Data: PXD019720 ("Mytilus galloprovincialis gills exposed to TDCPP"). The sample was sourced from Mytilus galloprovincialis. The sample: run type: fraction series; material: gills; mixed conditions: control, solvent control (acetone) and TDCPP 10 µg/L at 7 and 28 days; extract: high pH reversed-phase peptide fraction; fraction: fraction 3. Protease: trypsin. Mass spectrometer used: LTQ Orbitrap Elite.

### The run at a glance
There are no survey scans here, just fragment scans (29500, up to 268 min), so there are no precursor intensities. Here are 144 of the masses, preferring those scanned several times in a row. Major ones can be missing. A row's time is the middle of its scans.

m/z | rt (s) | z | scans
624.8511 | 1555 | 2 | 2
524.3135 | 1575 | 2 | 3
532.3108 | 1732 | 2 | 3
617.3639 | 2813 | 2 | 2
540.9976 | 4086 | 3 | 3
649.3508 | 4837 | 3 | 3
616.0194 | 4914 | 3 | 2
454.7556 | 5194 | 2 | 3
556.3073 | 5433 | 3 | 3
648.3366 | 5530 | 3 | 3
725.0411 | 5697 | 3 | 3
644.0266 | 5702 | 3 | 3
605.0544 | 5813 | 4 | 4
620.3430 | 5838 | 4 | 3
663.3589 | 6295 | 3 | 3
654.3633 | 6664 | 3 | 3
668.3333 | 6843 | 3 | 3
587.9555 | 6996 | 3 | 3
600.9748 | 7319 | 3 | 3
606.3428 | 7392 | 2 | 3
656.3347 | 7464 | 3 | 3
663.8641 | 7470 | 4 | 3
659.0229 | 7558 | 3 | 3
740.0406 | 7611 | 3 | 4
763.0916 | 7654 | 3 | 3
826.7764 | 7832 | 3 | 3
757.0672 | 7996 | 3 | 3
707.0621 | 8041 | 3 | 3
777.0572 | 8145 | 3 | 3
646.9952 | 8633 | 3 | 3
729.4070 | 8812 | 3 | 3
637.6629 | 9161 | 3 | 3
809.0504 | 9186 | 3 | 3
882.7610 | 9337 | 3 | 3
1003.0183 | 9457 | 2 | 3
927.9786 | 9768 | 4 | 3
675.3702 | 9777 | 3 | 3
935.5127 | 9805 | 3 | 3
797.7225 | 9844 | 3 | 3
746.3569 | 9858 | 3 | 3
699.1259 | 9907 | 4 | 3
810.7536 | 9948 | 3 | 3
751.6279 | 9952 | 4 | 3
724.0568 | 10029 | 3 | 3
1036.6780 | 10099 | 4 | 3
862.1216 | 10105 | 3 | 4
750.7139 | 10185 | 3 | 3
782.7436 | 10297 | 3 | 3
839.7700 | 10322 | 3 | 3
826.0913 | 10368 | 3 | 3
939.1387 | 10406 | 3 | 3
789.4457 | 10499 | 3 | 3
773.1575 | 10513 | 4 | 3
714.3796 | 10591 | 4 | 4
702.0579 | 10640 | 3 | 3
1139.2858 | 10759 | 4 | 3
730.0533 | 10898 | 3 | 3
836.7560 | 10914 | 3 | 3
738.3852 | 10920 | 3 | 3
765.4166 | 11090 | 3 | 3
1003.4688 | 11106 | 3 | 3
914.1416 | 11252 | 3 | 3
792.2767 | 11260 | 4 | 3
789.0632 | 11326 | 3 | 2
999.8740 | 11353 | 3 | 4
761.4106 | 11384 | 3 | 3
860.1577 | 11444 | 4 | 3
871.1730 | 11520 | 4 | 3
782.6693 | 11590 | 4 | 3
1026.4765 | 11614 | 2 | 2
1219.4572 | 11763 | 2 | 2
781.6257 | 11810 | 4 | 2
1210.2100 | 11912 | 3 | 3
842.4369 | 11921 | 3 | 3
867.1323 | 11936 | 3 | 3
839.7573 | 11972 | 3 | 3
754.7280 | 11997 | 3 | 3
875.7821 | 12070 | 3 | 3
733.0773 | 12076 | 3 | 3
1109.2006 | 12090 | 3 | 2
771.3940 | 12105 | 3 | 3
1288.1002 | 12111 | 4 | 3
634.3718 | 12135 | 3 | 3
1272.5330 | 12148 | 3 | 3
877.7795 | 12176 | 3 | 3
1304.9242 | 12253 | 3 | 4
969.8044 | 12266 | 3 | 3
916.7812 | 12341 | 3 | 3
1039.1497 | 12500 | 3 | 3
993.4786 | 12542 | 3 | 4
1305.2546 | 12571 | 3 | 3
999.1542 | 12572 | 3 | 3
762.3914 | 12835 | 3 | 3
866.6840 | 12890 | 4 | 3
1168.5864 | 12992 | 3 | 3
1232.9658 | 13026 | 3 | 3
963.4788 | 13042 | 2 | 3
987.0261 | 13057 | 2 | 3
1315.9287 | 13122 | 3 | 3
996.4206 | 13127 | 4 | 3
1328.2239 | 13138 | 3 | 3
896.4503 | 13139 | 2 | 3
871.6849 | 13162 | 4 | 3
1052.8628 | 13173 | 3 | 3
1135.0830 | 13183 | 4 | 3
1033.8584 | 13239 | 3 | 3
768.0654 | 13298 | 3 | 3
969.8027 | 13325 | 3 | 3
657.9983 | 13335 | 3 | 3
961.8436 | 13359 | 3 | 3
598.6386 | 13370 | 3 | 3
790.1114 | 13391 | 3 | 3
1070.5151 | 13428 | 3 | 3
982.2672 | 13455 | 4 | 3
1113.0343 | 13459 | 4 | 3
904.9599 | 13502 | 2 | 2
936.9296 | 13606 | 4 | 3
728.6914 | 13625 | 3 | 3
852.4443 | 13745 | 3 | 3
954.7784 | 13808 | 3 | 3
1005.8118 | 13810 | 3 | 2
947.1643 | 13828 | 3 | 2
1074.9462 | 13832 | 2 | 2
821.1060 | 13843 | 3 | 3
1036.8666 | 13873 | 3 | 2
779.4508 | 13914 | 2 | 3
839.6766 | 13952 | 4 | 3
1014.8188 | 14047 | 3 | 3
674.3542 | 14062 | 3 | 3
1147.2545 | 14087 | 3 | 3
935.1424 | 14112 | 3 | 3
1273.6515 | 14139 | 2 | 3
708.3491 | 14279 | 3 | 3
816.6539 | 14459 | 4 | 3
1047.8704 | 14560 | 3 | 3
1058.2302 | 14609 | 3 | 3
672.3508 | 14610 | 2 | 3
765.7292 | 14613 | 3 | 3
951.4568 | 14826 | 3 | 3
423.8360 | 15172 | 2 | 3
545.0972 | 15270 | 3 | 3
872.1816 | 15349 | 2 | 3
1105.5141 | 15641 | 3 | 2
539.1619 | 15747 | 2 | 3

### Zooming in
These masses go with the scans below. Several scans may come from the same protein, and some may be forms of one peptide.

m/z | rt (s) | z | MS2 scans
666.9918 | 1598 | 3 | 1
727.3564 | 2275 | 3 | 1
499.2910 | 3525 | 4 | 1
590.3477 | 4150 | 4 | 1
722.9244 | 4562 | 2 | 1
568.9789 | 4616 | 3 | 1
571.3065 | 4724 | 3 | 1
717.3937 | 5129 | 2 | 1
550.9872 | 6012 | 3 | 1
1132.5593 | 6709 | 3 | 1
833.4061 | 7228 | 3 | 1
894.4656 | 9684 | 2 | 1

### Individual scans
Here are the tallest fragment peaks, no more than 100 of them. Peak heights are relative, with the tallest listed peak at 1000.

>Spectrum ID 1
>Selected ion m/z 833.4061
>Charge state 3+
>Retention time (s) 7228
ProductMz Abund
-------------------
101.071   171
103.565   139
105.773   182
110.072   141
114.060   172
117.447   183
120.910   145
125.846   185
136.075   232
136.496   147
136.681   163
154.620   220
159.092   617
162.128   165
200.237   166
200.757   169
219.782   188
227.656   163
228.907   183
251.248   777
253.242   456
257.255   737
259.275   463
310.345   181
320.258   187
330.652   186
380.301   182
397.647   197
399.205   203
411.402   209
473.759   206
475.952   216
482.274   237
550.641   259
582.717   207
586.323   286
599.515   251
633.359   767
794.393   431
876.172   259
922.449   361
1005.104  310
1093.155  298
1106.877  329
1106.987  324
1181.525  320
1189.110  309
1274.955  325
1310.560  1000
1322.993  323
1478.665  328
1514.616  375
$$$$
Peptide: [TMT6plex]-DGQTYQSGDEWIQQPC[Carbamidomethyl]K[TMT6plex]
Estimated probability: 0.90
Also possible: none
From: Collagen, type II, alpha (MGAL_10B034337, A0A8B6FD83)
Ion assignments:
imm Q: 101.071
imm Y: 136.075
imm W: 159.092
y3: 633.359
b5: 794.393
b6: 922.449
b9: 1181.525
b10: 1310.560

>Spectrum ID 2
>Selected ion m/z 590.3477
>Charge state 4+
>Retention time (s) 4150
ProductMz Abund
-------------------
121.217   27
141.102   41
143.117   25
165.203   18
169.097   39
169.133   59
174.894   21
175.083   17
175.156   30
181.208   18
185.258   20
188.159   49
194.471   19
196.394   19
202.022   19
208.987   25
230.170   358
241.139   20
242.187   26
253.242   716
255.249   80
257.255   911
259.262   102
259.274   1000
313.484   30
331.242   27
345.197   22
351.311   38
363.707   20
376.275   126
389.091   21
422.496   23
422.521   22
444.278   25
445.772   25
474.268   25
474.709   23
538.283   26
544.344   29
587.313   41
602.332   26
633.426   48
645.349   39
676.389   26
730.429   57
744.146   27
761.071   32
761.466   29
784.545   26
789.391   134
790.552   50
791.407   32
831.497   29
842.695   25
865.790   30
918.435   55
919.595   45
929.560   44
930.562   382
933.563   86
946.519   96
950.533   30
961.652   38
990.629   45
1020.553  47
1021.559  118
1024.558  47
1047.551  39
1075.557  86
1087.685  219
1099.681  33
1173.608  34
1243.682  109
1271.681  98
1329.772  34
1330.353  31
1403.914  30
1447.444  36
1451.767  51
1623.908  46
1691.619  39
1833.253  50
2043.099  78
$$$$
Peptide: [TMT6plex]-DK[TMT6plex]EDEPVPAEGK[TMT6plex]K[TMT6plex]
Estimated probability: 0.90
Also possible: none
From: Myosin heavy chain 6/7 (MGAL_10B051510, A0A8B6GIB3)
Ion assignments:
cleaved tag: 230.170
b1: 345.197
y1: 376.275
b5++: 538.283
y6++: 544.344
y3: 790.552
b3: 831.497
y4: 919.595
b4: 946.519
y5: 990.629
b5: 1075.557
y6: 1087.685
a7: 1243.682
b7: 1271.681

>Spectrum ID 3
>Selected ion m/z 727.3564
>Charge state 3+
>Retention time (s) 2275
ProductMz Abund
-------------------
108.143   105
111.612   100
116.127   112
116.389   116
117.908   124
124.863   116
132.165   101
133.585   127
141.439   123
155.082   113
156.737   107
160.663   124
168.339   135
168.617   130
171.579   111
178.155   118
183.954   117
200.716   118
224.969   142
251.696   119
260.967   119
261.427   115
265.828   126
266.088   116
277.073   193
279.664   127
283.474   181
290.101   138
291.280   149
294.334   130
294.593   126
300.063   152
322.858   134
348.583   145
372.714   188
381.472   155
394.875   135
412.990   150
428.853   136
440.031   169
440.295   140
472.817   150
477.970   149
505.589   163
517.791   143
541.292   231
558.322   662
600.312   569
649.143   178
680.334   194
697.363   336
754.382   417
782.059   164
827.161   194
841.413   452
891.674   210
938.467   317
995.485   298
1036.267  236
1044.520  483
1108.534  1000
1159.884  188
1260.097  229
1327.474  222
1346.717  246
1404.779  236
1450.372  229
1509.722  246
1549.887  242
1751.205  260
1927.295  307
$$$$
Peptide: [TMT6plex]-RGDPGTDGSP[Oxidation]GPSGPP[Oxidation]GPTGR
Estimated probability: 0.35
Also possible: anything else (0.65)
From: Collagen, type II, alpha (MGAL_10B034337, A0A8B6FD83), if the peptide is right
Ion assignments:
b3++: 279.664
b3-NH3: 541.292
b3: 558.322
y6: 600.312
y7-NH3: 680.334
y7: 697.363
y8: 754.382
y9: 841.413
y10: 938.467
y11: 995.485
y12: 1108.534

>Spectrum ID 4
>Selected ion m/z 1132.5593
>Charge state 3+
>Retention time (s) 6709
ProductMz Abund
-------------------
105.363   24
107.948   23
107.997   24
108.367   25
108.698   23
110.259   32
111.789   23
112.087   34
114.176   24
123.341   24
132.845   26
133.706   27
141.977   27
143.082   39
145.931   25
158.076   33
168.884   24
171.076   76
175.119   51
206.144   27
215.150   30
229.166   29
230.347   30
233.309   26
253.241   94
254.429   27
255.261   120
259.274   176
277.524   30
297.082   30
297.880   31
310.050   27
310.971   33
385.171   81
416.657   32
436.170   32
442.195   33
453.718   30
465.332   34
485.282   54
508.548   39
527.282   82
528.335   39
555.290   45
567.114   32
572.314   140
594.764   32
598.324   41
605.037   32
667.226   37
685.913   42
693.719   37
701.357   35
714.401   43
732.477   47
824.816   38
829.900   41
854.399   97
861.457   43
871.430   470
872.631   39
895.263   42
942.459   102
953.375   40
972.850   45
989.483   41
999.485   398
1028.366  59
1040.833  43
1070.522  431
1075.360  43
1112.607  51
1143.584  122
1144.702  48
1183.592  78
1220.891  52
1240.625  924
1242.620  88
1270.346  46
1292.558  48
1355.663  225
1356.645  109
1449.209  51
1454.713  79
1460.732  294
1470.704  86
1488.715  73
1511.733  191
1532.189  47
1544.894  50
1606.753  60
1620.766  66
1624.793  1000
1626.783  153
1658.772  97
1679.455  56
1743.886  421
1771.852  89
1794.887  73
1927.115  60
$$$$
Peptide: [TMT6plex]-GLQGERGTDGGSGSP[Oxidation]GLP[Oxidation]GVDGLAGAP[Oxidation]GESGPVGR
Estimated probability: 0.75
Also possible: anything else (0.25)
From: Collagen, type II, alpha (MGAL_10B034337, A0A8B6FD83), if the peptide is right
Ion assignments:
imm R-NH3: 112.087
internal P[Oxidation]G-CO: 143.082
internal P[Oxidation]G: 171.076
y1: 175.119
internal P[Oxidation]GVD: 385.171
internal P[Oxidation]GVDG: 442.195
y5: 485.282
b3: 528.335
y6-NH3: 555.290
y6: 572.314
y7: 701.357
b5: 714.401
b16++: 829.900
y9-NH3: 854.399
y9: 871.430
y10: 942.459
y22-NH3++: 989.483
y11: 999.485
y12: 1070.522
b9: 1143.584
y13: 1183.592
y14: 1240.625
y15: 1355.663
y16: 1454.713
a14: 1460.732
b14-H2O: 1470.704
b14: 1488.715
y17: 1511.733
y18-H2O: 1606.753
y18: 1624.793
b16: 1658.772
a17: 1743.886
b17: 1771.852
y20: 1794.887

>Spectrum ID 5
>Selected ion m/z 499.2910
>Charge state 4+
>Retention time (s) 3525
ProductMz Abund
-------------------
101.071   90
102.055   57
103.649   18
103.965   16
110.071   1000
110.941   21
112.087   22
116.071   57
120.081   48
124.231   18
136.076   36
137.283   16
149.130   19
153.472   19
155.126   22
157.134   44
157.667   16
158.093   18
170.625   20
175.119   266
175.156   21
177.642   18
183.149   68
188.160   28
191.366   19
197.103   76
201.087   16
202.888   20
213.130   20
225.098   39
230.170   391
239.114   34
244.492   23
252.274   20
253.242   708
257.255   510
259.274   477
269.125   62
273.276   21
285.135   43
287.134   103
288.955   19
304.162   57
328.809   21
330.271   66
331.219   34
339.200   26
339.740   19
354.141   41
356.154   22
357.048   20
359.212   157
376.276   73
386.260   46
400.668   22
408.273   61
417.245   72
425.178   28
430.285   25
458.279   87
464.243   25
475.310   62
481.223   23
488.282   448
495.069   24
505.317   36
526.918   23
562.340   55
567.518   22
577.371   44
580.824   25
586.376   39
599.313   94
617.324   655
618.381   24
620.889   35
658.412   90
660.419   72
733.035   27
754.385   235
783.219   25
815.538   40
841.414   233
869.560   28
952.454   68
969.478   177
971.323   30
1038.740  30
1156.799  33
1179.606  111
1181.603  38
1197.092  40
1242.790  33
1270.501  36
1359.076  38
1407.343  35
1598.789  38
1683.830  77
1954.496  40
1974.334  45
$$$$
Peptide: [TMT6plex]-EVK[TMT6plex]PIQSHEAIER
Estimated probability: 0.99
Also possible: none
From: Collagen, type II, alpha (MGAL_10B034337, A0A8B6FD83)
Ion assignments:
imm Q: 101.071
imm E: 102.055
imm H: 110.071
imm R-NH3: 112.087
y1-NH3: 158.093
y1: 175.119
internal SH-CO: 197.103
internal EA: 201.087
internal SH: 225.098
cleaved tag: 230.170
y2-NH3: 287.134
y2: 304.162
a1: 331.219
internal PIQ: 339.200
internal SHE: 354.141
b1: 359.212
b3++: 408.273
y3: 417.245
internal SHEA: 425.178
a2: 430.285
b2: 458.279
y4: 488.282
b6++: 577.371
y5-H2O: 599.313
y5: 617.324
b7++: 620.889
y6: 754.385
b3: 815.538
y7: 841.414
y8-NH3: 952.454
y8: 969.478
y10: 1179.606

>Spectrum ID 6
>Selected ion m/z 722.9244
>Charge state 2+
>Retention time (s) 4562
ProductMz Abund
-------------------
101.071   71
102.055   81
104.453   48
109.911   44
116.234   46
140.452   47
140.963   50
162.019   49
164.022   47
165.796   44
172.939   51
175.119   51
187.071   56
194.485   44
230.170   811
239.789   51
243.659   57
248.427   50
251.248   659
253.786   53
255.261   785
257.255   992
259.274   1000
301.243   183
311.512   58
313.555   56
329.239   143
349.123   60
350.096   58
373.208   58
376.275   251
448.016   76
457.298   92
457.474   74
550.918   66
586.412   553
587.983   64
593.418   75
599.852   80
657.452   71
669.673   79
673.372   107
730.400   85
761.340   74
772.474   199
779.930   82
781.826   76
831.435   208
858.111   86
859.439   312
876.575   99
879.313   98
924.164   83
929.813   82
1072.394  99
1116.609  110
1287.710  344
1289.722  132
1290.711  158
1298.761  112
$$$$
Peptide: [TMT6plex]-VQSEGEPIK[TMT6plex]
Estimated probability: 0.99
Also possible: none
From: Uncharacterized protein (MGAL_10B093466, A0A8B6BXC1)
Ion assignments:
imm Q: 101.071
imm E: 102.055
cleaved tag: 230.170
a1: 301.243
b1: 329.239
y1: 376.275
b2: 457.298
y3: 586.412
b4: 673.372
b5: 730.400
y5: 772.474
a6: 831.435
b6: 859.439
y8: 1116.609

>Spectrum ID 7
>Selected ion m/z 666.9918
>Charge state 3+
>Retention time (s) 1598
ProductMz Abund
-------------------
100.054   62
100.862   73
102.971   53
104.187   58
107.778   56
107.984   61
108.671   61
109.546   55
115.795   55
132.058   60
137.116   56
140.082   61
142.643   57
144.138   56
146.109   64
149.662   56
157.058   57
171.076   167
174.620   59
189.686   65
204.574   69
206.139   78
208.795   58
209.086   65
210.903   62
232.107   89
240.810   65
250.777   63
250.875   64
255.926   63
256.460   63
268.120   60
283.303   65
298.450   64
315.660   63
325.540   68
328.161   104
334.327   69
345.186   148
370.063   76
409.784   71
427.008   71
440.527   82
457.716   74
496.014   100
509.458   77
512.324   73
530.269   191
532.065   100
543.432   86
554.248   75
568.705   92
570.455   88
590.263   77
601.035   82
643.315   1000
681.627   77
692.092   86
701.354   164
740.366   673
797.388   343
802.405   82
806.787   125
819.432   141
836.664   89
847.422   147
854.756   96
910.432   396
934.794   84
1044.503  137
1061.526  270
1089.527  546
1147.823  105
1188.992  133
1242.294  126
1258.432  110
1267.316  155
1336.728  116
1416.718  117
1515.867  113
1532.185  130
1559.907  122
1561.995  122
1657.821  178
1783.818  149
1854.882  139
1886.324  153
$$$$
Peptide: [TMT6plex]-RGSMGEAGNP[Oxidation]GPP[Oxidation]GQP[Oxidation]GR
Estimated probability: 0.40
Also possible: anything else (0.60)
From: Collagen, type II, alpha (MGAL_10B034337, A0A8B6FD83), if the peptide is right
Ion assignments:
y3-NH3: 328.161
y3: 345.186
y5: 530.269
y6: 643.315
b5-NH3: 701.354
y7: 740.366
y8: 797.388
a6: 819.432
b6: 847.422
y9: 910.432
a9: 1061.526
b9: 1089.527

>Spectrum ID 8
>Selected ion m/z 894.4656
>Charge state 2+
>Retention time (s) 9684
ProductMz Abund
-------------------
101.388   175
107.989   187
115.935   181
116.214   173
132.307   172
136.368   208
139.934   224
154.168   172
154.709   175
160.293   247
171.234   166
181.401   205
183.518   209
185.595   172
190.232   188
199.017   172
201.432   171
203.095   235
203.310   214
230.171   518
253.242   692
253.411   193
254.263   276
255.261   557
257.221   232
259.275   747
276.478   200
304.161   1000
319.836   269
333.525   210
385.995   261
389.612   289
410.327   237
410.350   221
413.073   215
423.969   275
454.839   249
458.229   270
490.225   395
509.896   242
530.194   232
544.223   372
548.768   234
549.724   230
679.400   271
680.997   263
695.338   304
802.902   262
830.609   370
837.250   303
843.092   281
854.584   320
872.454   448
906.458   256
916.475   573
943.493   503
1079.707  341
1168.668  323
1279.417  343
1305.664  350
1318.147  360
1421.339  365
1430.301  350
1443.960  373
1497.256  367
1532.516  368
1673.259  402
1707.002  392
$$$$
Peptide: [TMT6plex]-ETPSLDALLEADER
Estimated probability: 0.90
Also possible: none
From: Uncharacterized protein (MGAL_10B077959, A0A8B6D786)
Ion assignments:
cleaved tag: 230.171
y2: 304.161
y4: 490.225
b6: 872.454
y8: 916.475
b7: 943.493

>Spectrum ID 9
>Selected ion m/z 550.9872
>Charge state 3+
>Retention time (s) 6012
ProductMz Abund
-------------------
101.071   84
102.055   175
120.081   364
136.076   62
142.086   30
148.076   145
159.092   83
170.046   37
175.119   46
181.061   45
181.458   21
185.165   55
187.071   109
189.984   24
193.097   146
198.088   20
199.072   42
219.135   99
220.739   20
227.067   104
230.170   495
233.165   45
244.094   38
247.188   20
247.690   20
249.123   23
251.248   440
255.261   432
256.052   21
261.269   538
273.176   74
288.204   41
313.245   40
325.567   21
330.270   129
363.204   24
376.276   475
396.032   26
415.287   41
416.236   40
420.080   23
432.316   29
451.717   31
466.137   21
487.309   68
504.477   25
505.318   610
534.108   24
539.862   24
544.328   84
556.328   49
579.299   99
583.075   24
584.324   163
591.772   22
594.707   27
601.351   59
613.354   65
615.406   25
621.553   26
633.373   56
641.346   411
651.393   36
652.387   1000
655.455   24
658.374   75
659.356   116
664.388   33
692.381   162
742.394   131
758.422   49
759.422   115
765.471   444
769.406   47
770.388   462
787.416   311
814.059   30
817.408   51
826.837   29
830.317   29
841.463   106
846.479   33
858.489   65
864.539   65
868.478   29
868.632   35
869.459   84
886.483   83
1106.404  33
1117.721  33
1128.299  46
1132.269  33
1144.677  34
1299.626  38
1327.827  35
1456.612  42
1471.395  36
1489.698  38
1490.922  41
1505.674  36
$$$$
Peptide: QDK[TMT6plex]GEVLFEK[TMT6plex]
Estimated probability: 0.99
Also possible: none
From: Cilia- and flagella-associated protein 52 (MGAL_10B001366, A0A8B6F1U6)
Ion assignments:
a1: 101.071
imm E: 102.055
imm F: 120.081
internal GE: 187.071
b2-NH3: 227.067
cleaved tag: 230.170
b2: 244.094
y1: 376.276
internal K[TMT6plex]G: 415.287
y2-H2O: 487.309
y2: 505.318
internal K[TMT6plex]GE: 544.328
b3-NH3: 584.324
b3: 601.351
b4-NH3: 641.346
y3: 652.387
b4: 658.374
internal DK[TMT6plex]GE: 659.356
a5: 759.422
y4: 765.471
b5-H2O: 769.406
b5-NH3: 770.388
b5: 787.416
a6: 858.489
y5: 864.539
b6-H2O: 868.478
b6-NH3: 869.459
b6: 886.483

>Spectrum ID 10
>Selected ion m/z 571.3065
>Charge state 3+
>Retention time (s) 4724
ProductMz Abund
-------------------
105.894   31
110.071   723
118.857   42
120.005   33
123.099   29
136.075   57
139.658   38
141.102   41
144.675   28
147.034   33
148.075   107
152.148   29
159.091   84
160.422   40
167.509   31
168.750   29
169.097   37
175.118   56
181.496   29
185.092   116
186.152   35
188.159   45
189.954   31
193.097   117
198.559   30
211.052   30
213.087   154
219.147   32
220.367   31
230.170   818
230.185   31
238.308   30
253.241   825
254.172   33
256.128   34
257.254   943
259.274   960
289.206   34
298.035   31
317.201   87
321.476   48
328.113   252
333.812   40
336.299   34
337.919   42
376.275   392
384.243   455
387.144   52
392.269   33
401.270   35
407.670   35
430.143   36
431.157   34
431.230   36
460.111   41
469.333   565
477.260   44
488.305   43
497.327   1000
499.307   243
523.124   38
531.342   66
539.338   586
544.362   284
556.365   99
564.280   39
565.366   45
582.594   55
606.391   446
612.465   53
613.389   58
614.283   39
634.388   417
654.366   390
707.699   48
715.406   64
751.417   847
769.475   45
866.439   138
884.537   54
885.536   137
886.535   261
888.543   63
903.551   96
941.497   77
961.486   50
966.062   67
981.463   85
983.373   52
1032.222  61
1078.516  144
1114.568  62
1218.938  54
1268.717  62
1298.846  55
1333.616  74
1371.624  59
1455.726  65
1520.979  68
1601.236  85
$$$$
Peptide: [TMT6plex]-PGIHPDDPDYK[TMT6plex]
Estimated probability: 0.99
Also possible: none
From: Myosin heavy chain 6/7 (MGAL_10B051510, A0A8B6GIB3)
Ion assignments:
imm H: 110.071
imm Y: 136.075
cleaved tag: 230.170
internal PDD: 328.113
y1: 376.275
b2: 384.243
a3: 469.333
b3: 497.327
y2: 539.338
a4: 606.391
b4: 634.388
y3: 654.366
y4: 751.417
y5: 866.439
b7: 961.486
y6: 981.463
y7: 1078.516

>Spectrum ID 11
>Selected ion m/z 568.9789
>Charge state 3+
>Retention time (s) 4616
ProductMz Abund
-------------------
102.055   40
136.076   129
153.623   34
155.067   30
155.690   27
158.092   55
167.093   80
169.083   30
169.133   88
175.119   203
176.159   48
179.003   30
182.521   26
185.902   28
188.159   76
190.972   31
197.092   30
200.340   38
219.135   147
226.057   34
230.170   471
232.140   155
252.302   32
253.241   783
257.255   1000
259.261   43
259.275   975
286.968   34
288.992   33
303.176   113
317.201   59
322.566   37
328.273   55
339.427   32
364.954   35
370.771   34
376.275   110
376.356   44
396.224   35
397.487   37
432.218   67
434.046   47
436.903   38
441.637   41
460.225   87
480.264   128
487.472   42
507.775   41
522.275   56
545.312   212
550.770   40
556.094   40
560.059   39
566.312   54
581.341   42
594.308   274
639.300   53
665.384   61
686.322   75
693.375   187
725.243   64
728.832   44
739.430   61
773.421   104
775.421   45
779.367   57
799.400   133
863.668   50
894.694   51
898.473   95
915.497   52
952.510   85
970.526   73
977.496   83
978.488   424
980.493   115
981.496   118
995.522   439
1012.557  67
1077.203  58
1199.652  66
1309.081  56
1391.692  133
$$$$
Peptide: [TMT6plex]-SYNVPVIRDEQR
Estimated probability: 0.99
Also possible: none
From: Uncharacterized protein (MGAL_10B077959, A0A8B6D786)
Ion assignments:
imm E: 102.055
imm Y: 136.076
y1-NH3: 158.092
y1: 175.119
cleaved tag: 230.170
y2: 303.176
b1: 317.201
y3: 432.218
b2: 480.264
a3: 566.312
internal PVIRD: 581.341
b3: 594.308
a4: 665.384
y5-NH3: 686.322
b4: 693.375
y6-NH3: 799.400
y7-NH3: 898.473
y7: 915.497
y8-NH3: 995.522
y8: 1012.557

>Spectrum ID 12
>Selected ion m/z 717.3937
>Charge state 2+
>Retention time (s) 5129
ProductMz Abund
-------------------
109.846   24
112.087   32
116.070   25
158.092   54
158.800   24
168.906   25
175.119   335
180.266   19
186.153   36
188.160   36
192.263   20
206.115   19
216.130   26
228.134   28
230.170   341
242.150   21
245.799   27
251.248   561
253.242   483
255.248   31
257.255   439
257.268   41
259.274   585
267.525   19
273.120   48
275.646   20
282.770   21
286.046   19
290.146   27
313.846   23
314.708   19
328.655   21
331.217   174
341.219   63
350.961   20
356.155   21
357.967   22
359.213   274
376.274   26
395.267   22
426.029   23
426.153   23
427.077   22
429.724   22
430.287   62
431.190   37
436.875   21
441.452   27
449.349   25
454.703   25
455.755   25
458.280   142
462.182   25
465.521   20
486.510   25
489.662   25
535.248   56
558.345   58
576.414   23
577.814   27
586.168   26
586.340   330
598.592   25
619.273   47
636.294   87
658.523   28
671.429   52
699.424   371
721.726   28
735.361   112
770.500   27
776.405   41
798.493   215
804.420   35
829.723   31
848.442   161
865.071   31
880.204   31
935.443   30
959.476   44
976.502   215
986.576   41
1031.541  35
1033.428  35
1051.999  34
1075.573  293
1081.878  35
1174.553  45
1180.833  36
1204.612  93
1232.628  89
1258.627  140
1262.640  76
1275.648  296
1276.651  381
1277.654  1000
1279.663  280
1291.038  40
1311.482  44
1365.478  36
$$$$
Peptide: [TMT6plex]-EVQLVTSGTDR
Estimated probability: 0.99
Also possible: none
From: Cilia- and flagella-associated protein 52 (MGAL_10B001366, A0A8B6F1U6)
Ion assignments:
imm R-NH3: 112.087
y1-NH3: 158.092
y1: 175.119
cleaved tag: 230.170
y2-NH3: 273.120
y2: 290.146
a1: 331.217
internal VQL: 341.219
b1: 359.213
a2: 430.287
y4-NH3: 431.190
b2: 458.280
y5: 535.248
a3: 558.345
b3: 586.340
y6-NH3: 619.273
y6: 636.294
a4: 671.429
b4: 699.424
y7: 735.361
a5: 770.500
b5: 798.493
y8: 848.442
y9-NH3: 959.476
y9: 976.502
b7: 986.576
y10: 1075.573

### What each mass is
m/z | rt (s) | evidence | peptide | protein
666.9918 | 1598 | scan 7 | [TMT6plex]-RGSMGEAGNP[Oxidation]GPP[Oxidation]GQP[Oxidation]GR (only a guess) | Collagen, type II, alpha (A0A8B6FD83), if the peptide is right
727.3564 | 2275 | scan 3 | [TMT6plex]-RGDPGTDGSP[Oxidation]GPSGPP[Oxidation]GPTGR (only a guess) | Collagen, type II, alpha (A0A8B6FD83), if the peptide is right
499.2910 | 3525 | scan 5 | [TMT6plex]-EVK[TMT6plex]PIQSHEAIER | Collagen, type II, alpha (A0A8B6FD83)
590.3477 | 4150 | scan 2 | [TMT6plex]-DK[TMT6plex]EDEPVPAEGK[TMT6plex]K[TMT6plex] | Myosin heavy chain 6/7 (A0A8B6GIB3)
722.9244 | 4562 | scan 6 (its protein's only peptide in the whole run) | [TMT6plex]-VQSEGEPIK[TMT6plex] | Uncharacterized protein (A0A8B6BXC1) (rests on one peptide)
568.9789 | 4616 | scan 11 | [TMT6plex]-SYNVPVIRDEQR | Uncharacterized protein (A0A8B6D786)
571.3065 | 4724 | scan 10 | [TMT6plex]-PGIHPDDPDYK[TMT6plex] | Myosin heavy chain 6/7 (A0A8B6GIB3)
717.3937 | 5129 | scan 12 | [TMT6plex]-EVQLVTSGTDR | Cilia- and flagella-associated protein 52 (A0A8B6F1U6)
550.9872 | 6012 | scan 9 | QDK[TMT6plex]GEVLFEK[TMT6plex] | Cilia- and flagella-associated protein 52 (A0A8B6F1U6)
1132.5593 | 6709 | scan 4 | [TMT6plex]-GLQGERGTDGGSGSP[Oxidation]GLP[Oxidation]GVDGLAGAP[Oxidation]GESGPVGR (uncertain) | Collagen, type II, alpha (A0A8B6FD83), if the peptide is right
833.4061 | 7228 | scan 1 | [TMT6plex]-DGQTYQSGDEWIQQPC[Carbamidomethyl]K[TMT6plex] | Collagen, type II, alpha (A0A8B6FD83)
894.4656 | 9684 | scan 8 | [TMT6plex]-ETPSLDALLEADER | Uncharacterized protein (A0A8B6D786)

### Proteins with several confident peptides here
- Scans 1 and 5: 2 peptides of Collagen, type II, alpha (MGAL_10B034337, A0A8B6FD83). These scans cover residues 34-50 and 83-95 of its 1436 residues. Scans 3, 4 and 7 may belong here too.
- Scans 2 and 10: 2 peptides of Myosin heavy chain 6/7 (MGAL_10B051510, A0A8B6GIB3). These scans cover residues 2-12 and 205-217 of its 1743 residues.
- Scans 8 and 11: 2 peptides of Uncharacterized protein (MGAL_10B077959, A0A8B6D786). These scans cover residues 53-66 and 118-129 of its 169 residues.
- Scans 9 and 12: 2 peptides of Cilia- and flagella-associated protein 52 (MGAL_10B001366, A0A8B6F1U6). These scans cover residues 282-291 and 569-579 of its 677 residues.